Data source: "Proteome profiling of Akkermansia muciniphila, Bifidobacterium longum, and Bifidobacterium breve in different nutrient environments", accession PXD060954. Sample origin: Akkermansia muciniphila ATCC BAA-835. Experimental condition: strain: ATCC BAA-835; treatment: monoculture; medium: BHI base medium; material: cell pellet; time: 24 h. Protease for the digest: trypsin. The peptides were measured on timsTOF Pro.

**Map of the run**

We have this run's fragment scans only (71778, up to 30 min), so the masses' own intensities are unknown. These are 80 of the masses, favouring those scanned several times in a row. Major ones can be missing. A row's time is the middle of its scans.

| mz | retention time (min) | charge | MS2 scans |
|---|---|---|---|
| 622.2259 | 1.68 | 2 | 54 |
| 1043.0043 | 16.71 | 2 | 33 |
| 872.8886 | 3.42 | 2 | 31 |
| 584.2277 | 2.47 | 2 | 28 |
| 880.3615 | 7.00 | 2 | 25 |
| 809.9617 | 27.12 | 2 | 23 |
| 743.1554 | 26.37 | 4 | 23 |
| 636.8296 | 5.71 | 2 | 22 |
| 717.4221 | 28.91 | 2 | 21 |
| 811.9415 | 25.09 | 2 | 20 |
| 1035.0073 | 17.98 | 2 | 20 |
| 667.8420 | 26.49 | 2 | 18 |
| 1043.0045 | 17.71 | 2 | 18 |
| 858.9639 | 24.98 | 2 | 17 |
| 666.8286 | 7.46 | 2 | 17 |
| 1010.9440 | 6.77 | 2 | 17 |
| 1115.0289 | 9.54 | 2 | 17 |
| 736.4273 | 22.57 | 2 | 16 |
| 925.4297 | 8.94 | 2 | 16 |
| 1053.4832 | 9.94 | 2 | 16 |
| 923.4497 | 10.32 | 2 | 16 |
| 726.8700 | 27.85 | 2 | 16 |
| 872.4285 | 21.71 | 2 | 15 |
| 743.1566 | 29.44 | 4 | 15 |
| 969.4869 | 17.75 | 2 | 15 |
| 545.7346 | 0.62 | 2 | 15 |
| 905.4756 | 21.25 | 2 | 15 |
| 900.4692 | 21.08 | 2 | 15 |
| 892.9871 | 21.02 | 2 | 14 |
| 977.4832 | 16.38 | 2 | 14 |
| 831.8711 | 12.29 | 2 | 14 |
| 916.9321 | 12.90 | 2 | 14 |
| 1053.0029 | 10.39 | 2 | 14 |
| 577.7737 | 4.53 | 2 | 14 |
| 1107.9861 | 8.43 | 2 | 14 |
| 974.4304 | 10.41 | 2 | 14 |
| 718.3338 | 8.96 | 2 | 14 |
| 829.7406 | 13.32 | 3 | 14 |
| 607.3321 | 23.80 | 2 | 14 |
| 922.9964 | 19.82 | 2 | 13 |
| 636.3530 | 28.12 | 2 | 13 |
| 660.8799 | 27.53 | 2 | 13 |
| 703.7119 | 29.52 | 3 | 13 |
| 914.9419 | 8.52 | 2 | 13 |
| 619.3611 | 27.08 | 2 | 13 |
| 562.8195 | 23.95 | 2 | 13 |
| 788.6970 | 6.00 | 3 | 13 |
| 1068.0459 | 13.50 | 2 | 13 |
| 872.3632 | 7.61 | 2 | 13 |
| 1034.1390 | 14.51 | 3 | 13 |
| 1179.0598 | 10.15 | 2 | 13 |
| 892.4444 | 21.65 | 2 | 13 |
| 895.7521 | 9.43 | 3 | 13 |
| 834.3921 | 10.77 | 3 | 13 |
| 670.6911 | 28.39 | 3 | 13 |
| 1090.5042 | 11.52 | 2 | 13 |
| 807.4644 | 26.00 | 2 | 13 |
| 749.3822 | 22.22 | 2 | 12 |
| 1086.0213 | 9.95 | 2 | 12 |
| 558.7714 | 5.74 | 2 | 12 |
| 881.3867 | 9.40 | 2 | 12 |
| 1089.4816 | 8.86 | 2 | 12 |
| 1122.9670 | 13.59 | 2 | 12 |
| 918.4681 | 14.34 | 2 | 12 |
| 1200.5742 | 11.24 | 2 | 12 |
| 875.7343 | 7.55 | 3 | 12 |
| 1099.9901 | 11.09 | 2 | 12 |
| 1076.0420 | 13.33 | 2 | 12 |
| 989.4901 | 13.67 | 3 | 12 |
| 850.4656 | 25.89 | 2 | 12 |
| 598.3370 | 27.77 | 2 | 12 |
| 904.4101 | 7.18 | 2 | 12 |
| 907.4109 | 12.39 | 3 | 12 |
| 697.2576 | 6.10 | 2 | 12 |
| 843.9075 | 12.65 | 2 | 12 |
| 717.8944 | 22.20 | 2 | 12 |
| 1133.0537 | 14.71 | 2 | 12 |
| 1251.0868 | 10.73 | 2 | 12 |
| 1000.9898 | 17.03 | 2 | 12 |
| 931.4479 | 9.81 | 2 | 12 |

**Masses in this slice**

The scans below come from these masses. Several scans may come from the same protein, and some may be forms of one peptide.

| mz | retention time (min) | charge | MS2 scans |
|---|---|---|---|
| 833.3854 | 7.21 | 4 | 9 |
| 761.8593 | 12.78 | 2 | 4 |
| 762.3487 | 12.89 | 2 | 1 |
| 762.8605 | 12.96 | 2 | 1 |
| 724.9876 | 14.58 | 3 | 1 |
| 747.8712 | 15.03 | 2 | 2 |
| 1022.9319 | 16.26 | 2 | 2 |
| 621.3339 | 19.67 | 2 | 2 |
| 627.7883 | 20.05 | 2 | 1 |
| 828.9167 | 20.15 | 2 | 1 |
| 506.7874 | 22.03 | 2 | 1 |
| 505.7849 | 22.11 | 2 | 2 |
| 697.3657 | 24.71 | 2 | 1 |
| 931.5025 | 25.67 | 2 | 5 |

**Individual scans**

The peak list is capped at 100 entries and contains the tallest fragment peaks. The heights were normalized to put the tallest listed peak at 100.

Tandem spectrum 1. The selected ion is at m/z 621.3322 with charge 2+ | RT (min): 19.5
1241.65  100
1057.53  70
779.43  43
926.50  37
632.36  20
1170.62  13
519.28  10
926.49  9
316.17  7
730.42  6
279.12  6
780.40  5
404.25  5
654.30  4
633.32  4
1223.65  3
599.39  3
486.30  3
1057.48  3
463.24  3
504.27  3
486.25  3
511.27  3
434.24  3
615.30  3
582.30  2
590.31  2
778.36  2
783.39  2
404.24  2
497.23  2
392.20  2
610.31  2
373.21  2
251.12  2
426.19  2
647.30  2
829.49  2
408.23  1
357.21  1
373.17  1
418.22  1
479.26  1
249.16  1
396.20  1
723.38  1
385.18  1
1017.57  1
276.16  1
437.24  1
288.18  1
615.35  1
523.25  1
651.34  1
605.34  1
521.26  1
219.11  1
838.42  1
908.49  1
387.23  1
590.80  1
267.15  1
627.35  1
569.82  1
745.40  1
Matched peaks:
276.16  y2
404.25  y3
519.28  y4
632.36  y5
779.43  y6
926.50  y7
1057.53  y8
1170.62  y9
316.17  b3
463.24  b4
610.31  b5
723.38  b6
838.42  b7
908.49  y7-H2O
288.18  a3
1241.65  precursor
251.12  int MF-CO
279.12  int MF
357.21  int LDK
373.17  int DKE
392.20  int IMF
408.23  int FFL
486.25  int LDKE
523.25  int FFLD
Candidates, best first:
#1 AIMFFLDKEK - 99%
Protein: Uncharacterized protein (Amuc_2153, B2UPT3)

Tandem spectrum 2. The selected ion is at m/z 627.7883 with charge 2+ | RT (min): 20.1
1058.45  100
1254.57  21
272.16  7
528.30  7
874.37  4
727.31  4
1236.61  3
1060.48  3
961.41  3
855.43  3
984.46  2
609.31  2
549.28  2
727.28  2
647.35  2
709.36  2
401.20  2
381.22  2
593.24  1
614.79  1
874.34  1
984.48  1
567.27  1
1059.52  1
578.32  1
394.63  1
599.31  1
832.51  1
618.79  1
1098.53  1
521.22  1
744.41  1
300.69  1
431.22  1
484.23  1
Matched peaks:
567.27  y5
727.31  y6
874.37  y7
961.41  y8
1058.45  y9
381.22  b4
521.22  y9-NH3(2+)
618.79  precursor-H2O(2+)
1254.57  precursor
Candidates, best first:
#1 PVPSFC(+57.02)MFGGR - 99%
Protein: Uncharacterized protein (Amuc_2153, B2UPT3)

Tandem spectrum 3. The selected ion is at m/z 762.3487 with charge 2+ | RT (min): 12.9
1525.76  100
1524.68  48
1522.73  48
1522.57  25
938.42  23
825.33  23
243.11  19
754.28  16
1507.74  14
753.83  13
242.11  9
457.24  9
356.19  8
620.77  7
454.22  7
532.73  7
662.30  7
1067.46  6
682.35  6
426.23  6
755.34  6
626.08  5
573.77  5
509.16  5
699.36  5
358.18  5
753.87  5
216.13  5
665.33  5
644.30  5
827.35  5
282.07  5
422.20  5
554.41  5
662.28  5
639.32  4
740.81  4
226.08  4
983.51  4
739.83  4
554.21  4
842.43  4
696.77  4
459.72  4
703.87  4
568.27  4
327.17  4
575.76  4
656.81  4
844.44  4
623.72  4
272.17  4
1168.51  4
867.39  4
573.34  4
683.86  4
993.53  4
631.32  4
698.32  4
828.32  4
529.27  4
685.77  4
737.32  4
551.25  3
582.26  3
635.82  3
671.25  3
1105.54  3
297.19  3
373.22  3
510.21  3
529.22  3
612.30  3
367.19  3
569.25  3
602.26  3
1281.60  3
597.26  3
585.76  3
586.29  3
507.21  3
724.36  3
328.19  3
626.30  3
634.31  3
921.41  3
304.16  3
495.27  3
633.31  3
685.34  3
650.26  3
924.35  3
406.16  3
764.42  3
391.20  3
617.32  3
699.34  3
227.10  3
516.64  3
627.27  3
Matched peaks:
825.33  y6
938.42  y7
1067.46  y8
1168.51  y9
1281.60  y10
243.11  b2
356.19  b3
457.24  b4
586.29  b5
699.36  b6
921.41  y7-NH3
575.76  y9-H2O(2+)
226.08  b2-NH3
568.27  b5-H2O
569.25  b5-NH3
682.35  b6-NH3
328.19  a3
753.83  precursor-NH3(2+)
Candidates, best first:
#1 NQLTELNN(+0.98)EEYR - 35%
#2 NQLTELN(+0.98)NEEYR - 20%
The doubt is over which residue is modified.
Protein: Uncharacterized protein (Amuc_2153, B2UPT3), if the peptide is right

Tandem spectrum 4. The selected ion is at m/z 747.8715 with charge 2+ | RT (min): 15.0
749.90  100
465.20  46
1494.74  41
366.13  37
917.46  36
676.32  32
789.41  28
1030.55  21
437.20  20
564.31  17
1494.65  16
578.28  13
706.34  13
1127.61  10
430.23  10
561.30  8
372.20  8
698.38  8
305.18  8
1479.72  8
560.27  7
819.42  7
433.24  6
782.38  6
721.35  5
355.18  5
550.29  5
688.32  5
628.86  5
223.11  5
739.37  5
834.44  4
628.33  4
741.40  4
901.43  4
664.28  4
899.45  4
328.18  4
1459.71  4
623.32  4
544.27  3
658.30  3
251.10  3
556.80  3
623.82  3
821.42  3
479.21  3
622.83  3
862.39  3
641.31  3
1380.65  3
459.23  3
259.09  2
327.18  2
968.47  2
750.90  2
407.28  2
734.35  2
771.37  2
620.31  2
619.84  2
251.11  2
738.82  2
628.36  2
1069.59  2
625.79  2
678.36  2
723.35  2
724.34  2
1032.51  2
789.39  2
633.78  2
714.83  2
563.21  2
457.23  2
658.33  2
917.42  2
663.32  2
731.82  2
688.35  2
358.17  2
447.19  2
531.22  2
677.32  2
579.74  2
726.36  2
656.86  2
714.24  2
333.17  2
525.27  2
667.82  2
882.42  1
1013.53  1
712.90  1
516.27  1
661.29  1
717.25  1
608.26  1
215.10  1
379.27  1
Matched peaks:
305.18  y3
433.24  y4
561.30  y5
676.32  y6
789.41  y7
917.46  y8
459.23  y8(2+)
1030.55  y9
622.83  y11(2+)
251.11  b2
366.13  b3
465.20  b4
578.28  b5
706.34  b6
819.42  b7
544.27  y5-NH3
899.45  y8-H2O
1013.53  y9-NH3
556.80  y10-NH3(2+)
447.19  b4-H2O
560.27  b5-H2O
688.32  b6-H2O
917.42  b8-NH3
223.11  a2
437.20  a4
739.37  precursor-NH3(2+)
1494.74  precursor
328.18  int DVI
Candidates, best first:
#1 SYDVIQIDQQTGK - 99%
Protein: Uncharacterized protein (Amuc_2153, B2UPT3)

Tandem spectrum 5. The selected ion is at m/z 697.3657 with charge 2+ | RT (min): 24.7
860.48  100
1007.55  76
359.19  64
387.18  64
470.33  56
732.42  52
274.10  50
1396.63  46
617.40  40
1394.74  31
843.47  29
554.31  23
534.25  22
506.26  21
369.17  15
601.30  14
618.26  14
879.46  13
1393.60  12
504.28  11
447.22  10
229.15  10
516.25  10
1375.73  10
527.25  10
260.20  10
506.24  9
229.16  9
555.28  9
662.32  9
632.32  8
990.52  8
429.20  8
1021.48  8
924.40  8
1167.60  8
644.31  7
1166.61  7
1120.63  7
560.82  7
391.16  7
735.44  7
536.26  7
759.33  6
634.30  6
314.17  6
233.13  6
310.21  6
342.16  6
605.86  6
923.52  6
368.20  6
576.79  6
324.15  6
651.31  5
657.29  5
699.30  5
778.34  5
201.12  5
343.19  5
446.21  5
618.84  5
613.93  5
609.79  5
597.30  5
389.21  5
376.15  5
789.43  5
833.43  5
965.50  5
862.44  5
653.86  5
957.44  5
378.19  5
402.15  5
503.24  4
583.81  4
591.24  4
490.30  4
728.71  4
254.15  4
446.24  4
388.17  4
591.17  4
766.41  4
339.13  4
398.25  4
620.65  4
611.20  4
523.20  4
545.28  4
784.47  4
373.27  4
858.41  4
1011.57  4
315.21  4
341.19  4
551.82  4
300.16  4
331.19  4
Matched peaks:
260.20  y2
470.33  y4
617.40  y5
732.42  y6
860.48  y7
1007.55  y8
504.28  y8(2+)
1120.63  y9
560.82  y9(2+)
653.86  y11(2+)
274.10  b3
387.18  b4
534.25  b5
662.32  b6
924.40  b8
843.47  y7-NH3
990.52  y8-NH3
551.82  y9-H2O(2+)
516.25  b5-H2O
644.31  b6-H2O
759.33  b7-H2O
359.19  a4
506.26  a5
300.16  int ADL
447.22  int ADLF
Candidates, best first:
#1 SADLFQDFPIIK - 90%
Protein: Uncharacterized protein (Amuc_2153, B2UPT3)

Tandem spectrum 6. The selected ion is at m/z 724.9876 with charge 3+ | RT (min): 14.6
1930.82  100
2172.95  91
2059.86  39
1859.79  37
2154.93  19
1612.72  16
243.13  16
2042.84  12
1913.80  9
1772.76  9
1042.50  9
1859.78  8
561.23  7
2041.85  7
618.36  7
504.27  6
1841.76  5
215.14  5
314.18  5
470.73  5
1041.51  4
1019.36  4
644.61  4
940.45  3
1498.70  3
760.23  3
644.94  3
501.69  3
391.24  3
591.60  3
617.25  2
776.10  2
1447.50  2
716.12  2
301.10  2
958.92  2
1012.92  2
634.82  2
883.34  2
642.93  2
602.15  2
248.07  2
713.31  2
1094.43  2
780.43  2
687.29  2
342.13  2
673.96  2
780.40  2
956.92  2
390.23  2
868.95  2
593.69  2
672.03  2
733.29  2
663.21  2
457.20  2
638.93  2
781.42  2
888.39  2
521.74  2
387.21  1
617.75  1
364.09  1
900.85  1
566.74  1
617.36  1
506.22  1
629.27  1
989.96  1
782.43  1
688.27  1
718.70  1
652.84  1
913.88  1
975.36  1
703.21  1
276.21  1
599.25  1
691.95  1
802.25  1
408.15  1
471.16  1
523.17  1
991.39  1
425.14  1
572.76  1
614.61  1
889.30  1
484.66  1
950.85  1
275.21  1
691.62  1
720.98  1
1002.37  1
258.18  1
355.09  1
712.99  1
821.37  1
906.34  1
Matched peaks:
275.21  y2
390.23  y3
504.27  y4
617.36  y5
780.43  y6
940.45  y7
470.73  y7(2+)
1041.51  y8
634.82  y10(2+)
1612.72  y13
1772.76  y14
1859.79  y15
1930.82  y16
2059.86  y17
687.29  y17(3+)
243.13  b2
314.18  b3
561.23  b5
1019.36  b9
258.18  y2-NH3
1841.76  y15-H2O
1913.80  y16-NH3
956.92  y16-H2O(2+)
2041.85  y17-H2O
2042.84  y17-NH3
215.14  a2
2172.95  precursor
248.07  int SC(+57.02)
457.20  int NDNI
506.22  int YLND
Candidates, best first:
#1 IEASC(+57.02)DNDNITC(+57.02)YLNDKK - 99%
Protein: Uncharacterized protein (Amuc_2153, B2UPT3)

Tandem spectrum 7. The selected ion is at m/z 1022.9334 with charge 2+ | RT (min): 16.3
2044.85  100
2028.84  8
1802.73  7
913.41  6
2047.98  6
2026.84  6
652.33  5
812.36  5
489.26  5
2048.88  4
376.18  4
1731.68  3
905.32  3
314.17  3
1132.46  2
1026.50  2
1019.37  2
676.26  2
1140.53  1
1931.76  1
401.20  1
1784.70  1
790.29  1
Against scan 6, the neutral mass is about 128.09 Da lighter. The peaks in common include scan 6's b3 and b9. Shifted by that mass: scan 6's y4 to 376.18 (y3 here), y5 to 489.26 (y4 here), y7 to 812.36 (y6 here), y8 to 913.41 (y7 here), y15 to 1731.68 (y14 here).
Matched peaks:
376.18  y3
489.26  y4
652.33  y5
812.36  y6
913.41  y7
1026.50  y8
1140.53  y9
1731.68  y14
1802.73  y15
1931.76  y16
314.17  b3
401.20  b4
676.26  b6
790.29  b7
905.32  b8
1019.37  b9
1132.46  b10
1784.70  y15-H2O
2044.85  precursor
Candidates, best first:
#1 IEASC(+57.02)DNDNITC(+57.02)YLNDK - 99%
Protein: Uncharacterized protein (Amuc_2153, B2UPT3)

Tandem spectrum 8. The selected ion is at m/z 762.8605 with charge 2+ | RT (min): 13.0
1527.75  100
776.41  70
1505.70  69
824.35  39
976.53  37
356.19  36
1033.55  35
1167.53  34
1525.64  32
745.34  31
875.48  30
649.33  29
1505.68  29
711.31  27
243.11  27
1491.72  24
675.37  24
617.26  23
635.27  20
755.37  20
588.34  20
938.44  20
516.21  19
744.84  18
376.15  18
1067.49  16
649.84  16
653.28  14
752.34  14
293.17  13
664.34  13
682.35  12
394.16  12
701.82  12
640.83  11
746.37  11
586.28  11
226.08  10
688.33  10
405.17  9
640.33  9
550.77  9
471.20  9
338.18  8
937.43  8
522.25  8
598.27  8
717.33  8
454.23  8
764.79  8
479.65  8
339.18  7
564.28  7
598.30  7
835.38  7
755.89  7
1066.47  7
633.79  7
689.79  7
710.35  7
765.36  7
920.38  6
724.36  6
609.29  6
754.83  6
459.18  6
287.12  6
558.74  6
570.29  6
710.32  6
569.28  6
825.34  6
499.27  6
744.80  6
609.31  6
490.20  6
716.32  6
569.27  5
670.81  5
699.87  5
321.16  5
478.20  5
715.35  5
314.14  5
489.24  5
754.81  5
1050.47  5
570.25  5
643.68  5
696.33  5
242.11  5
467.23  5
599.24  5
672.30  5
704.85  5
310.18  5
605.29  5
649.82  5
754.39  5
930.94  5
Matched peaks:
338.18  y2
467.23  y3
710.32  y5
824.35  y6
937.43  y7
1066.47  y8
1167.53  y9
243.11  b2
356.19  b3
586.28  b5
321.16  y2-NH3
696.33  y11-NH3(2+)
226.08  b2-NH3
569.27  b5-NH3
682.35  b6-NH3
Candidates, best first:
#1 NQLTELNNEEYR as its M+2 isotope - 99%
Protein: Uncharacterized protein (Amuc_2153, B2UPT3)

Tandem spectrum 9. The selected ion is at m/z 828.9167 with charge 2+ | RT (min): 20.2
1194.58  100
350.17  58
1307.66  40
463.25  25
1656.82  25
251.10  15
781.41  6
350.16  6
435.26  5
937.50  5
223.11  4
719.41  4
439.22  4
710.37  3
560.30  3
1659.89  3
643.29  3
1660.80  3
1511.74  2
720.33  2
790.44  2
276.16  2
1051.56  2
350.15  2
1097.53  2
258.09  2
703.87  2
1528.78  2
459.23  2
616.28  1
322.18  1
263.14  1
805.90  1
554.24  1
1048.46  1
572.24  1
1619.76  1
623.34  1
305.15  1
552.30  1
Matched peaks:
276.16  y2
439.22  y3
552.30  y4
623.34  y5
710.37  y6
781.41  y7
937.50  y9
1097.53  y10
1194.58  y11
1307.66  y12
703.87  y13(2+)
251.10  b2
350.17  b3
463.25  b4
560.30  b5
720.33  b6
223.11  a2
322.18  a3
435.26  a4
1656.82  precursor
258.09  int PC(+57.02)
263.14  int YV
Candidates, best first:
#1 SYVLPC(+57.02)GVASALYEK - 99%
Protein: Uncharacterized protein (Amuc_2153, B2UPT3)
Likely interfering peptide: GAVGSSFNFAPALYQK (2+), giving y6 719.41, y7 790.44, y9 1051.56, y14 1528.78

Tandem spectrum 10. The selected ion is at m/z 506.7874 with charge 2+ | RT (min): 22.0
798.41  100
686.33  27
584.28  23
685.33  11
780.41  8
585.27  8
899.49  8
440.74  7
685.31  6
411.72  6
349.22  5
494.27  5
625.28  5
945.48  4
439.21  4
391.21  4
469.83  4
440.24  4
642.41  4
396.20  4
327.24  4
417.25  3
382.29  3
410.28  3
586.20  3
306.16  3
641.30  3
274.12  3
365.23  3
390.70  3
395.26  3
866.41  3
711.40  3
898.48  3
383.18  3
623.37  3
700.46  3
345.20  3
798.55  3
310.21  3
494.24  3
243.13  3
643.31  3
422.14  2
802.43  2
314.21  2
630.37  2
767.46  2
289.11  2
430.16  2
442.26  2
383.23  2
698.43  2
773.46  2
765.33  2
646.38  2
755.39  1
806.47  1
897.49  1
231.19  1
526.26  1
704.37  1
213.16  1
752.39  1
Matched peaks:
584.28  y4
685.33  y5
798.41  y6
897.49  y7
213.16  b2
780.41  y6-H2O
390.70  y6-H2O(2+)
440.24  y7-H2O(2+)
440.74  y7-NH3(2+)
314.21  int VLT
391.21  y6-H2O(2+) isotope
686.33  y5 isotope
898.48  y7 isotope
899.49  y7 2nd isotope
Candidates, best first:
#1 IVLTFFDR as its M+2 isotope - 95%
Protein: Uncharacterized protein (Amuc_2153, B2UPT3)

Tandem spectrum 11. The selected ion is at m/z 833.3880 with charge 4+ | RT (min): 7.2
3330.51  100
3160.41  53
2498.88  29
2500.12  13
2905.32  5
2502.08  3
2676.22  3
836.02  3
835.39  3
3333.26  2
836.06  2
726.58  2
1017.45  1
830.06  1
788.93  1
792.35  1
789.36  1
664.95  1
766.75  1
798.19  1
Matched peaks: -
Candidates, best first: no reliable match

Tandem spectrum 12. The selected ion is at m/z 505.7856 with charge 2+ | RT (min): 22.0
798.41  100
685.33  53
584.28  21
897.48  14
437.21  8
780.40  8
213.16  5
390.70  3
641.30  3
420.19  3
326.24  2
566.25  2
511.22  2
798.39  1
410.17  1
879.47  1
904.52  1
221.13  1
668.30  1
Matched peaks:
437.21  y3
584.28  y4
685.33  y5
798.41  y6
897.48  y7
213.16  b2
326.24  b3
420.19  y3-NH3
668.30  y5-NH3
780.40  y6-H2O
390.70  y6-H2O(2+)
879.47  y7-H2O
511.22  int TFFD
Candidates, best first:
#1 IVLTFFDR - 99%
Protein: Uncharacterized protein (Amuc_2153, B2UPT3)

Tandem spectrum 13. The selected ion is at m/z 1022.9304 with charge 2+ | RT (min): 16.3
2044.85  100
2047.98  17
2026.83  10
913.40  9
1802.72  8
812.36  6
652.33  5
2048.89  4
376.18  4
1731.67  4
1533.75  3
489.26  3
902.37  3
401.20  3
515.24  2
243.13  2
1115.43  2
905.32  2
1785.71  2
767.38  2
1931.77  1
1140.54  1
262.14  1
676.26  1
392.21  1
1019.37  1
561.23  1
Same precursor as scan 7 and at about the same time. Shared peaks include that scan's y4, y5, y6, y7, y9, y14, y15 and y16.
Matched peaks:
262.14  y2
376.18  y3
489.26  y4
652.33  y5
812.36  y6
913.40  y7
1140.54  y9
1731.67  y14
1802.72  y15
1931.77  y16
243.13  b2
401.20  b4
561.23  b5
676.26  b6
905.32  b8
1019.37  b9
1785.71  y15-NH3
1115.43  b10-NH3
2044.85  precursor
Candidates, best first:
#1 IEASC(+57.02)DNDNITC(+57.02)YLNDK - 99%
Protein: Uncharacterized protein (Amuc_2153, B2UPT3)

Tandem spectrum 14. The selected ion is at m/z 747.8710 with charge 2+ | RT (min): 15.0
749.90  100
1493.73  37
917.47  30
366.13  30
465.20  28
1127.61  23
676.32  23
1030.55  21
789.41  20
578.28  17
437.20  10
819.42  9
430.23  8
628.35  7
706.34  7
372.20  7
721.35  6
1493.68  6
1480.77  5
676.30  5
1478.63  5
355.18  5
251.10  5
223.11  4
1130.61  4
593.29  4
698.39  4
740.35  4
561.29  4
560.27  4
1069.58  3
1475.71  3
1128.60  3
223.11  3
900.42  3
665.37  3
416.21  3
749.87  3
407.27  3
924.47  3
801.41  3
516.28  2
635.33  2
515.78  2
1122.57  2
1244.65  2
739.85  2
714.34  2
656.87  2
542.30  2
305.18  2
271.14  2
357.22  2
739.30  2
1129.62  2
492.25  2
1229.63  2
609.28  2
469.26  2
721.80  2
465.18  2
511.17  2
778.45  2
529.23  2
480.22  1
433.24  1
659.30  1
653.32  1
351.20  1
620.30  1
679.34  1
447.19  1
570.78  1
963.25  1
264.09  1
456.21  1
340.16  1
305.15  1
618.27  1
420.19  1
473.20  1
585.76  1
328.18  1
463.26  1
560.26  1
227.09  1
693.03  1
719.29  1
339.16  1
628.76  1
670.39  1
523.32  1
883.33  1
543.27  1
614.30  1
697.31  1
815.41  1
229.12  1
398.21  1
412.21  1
Same precursor as scan 4 and at about the same time. Recurring here: that scan's b7, y3, y4, y5, y6, y7, y8 and y9.
Matched peaks:
305.18  y3
433.24  y4
561.29  y5
676.32  y6
789.41  y7
917.47  y8
1030.55  y9
515.78  y9(2+)
1129.62  y10
1244.65  y11
251.10  b2
366.13  b3
465.20  b4
578.28  b5
706.34  b6
819.42  b7
416.21  y4-NH3
659.30  y6-NH3
447.19  b4-H2O
560.27  b5-H2O
801.41  b7-H2O
223.11  a2
437.20  a4
328.18  int DVI
473.20  int DQQT
516.28  y9(2+) isotope
Candidates, best first:
#1 SYDVIQIDQQTGK - 99%
Protein: Uncharacterized protein (Amuc_2153, B2UPT3)

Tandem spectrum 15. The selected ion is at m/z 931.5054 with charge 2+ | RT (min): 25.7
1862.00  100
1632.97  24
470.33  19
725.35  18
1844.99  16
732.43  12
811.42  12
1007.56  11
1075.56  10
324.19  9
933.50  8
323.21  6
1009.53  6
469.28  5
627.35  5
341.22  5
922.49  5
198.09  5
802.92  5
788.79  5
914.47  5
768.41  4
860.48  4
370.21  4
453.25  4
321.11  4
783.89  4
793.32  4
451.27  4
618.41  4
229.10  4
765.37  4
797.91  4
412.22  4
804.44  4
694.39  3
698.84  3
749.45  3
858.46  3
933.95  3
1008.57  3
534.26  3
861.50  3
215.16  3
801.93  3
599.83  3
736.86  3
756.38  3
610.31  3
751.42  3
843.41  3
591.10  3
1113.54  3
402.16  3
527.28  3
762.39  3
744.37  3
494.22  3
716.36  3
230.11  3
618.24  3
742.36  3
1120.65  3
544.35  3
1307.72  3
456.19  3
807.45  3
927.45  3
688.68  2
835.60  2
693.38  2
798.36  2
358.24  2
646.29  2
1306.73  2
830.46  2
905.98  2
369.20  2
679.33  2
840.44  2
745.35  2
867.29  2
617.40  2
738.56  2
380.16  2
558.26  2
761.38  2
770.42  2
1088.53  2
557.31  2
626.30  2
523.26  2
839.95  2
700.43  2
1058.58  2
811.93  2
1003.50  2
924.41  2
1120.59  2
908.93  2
Against scan 5, the neutral mass is about 468.28 Da heavier. Recurring here: that scan's y4, y5, y6, y7, y8 and y9.
Matched peaks:
470.33  y4
617.40  y5
732.43  y6
860.48  y7
1007.56  y8
1120.65  y9
341.22  b3
469.28  b4
627.35  b6
742.36  b7
801.93  y14-H2O(2+)
858.46  y15-H2O(2+)
323.21  b3-H2O
324.19  b3-NH3
451.27  b4-H2O
610.31  b6-NH3
725.35  b7-NH3
1113.54  b10-NH3
922.49  precursor-H2O(2+)
1862.00  precursor
402.16  int QSAD
Candidates, best first:
#1 QIVQSADLFQDFPIIK - 99%
Protein: Uncharacterized protein (Amuc_2153, B2UPT3)

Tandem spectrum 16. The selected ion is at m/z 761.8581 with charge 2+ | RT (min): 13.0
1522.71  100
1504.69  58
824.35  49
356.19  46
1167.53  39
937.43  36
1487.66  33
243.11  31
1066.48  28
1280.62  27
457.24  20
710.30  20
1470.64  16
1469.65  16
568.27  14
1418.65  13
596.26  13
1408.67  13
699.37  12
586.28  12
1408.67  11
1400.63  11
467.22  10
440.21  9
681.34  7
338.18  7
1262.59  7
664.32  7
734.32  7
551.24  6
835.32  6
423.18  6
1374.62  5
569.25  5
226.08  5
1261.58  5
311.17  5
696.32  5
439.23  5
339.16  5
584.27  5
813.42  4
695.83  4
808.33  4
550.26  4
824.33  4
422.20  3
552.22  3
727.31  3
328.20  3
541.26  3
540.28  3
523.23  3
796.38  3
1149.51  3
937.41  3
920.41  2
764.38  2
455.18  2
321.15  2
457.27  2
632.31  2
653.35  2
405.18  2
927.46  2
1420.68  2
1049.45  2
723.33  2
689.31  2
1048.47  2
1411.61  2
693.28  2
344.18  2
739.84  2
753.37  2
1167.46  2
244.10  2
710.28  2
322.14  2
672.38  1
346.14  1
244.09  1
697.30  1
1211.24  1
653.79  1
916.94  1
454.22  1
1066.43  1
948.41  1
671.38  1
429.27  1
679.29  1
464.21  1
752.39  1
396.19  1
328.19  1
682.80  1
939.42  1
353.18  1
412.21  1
Matched peaks:
338.18  y2
467.22  y3
596.26  y4
710.30  y5
824.35  y6
937.43  y7
1066.48  y8
1167.53  y9
584.27  y9(2+)
1280.62  y10
1408.67  y11
243.11  b2
356.19  b3
457.24  b4
586.28  b5
699.37  b6
813.42  b7
927.46  b8
321.15  y2-NH3
693.28  y5-NH3
920.41  y7-NH3
1048.47  y8-H2O
1049.45  y8-NH3
1149.51  y9-H2O
1262.59  y10-H2O
695.83  y11-H2O(2+)
696.32  y11-NH3(2+)
226.08  b2-NH3
339.16  b3-NH3
439.23  b4-H2O
440.21  b4-NH3
568.27  b5-H2O
569.25  b5-NH3
796.38  b7-NH3
328.20  a3
671.38  a6
1522.71  precursor
457.27  int LTEL
Candidates, best first:
#1 NQLTELNNEEYR - 99%
Protein: Uncharacterized protein (Amuc_2153, B2UPT3)

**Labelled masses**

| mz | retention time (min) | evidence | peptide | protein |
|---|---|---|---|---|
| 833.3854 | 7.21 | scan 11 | unknown | - |
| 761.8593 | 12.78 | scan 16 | NQLTELNNEEYR | Uncharacterized protein (B2UPT3) |
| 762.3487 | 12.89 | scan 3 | NQLTELNN(+0.98)EEYR (only a guess) | Uncharacterized protein (B2UPT3), if the peptide is right |
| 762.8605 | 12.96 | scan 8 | NQLTELNNEEYR as its M+2 isotope | Uncharacterized protein (B2UPT3) |
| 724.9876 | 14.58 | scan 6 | IEASC(+57.02)DNDNITC(+57.02)YLNDKK | Uncharacterized protein (B2UPT3) |
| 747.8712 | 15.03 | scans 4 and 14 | SYDVIQIDQQTGK | Uncharacterized protein (B2UPT3) |
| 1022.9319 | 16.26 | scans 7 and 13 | IEASC(+57.02)DNDNITC(+57.02)YLNDK | Uncharacterized protein (B2UPT3) |
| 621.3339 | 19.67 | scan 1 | AIMFFLDKEK | Uncharacterized protein (B2UPT3) |
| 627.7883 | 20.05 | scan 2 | PVPSFC(+57.02)MFGGR | Uncharacterized protein (B2UPT3) |
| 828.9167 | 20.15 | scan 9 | SYVLPC(+57.02)GVASALYEK | Uncharacterized protein (B2UPT3) |
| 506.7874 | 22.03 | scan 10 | IVLTFFDR as its M+2 isotope | Uncharacterized protein (B2UPT3) |
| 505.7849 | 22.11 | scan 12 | IVLTFFDR | Uncharacterized protein (B2UPT3) |
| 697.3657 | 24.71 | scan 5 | SADLFQDFPIIK | Uncharacterized protein (B2UPT3) |
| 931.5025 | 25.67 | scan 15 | QIVQSADLFQDFPIIK | Uncharacterized protein (B2UPT3) |

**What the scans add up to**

- Scans 1, 2, 4, 5, 6, 7, 8, 9, 10, 12, 13, 14, 15 and 16: 10 peptides of Uncharacterized protein (Amuc_2153, B2UPT3). These scans cover residues 28-43, 92-115, 165-174, 176-190, 195-202, 204-215 and 219-236 of its 266 residues. Scan 3 may belong here too.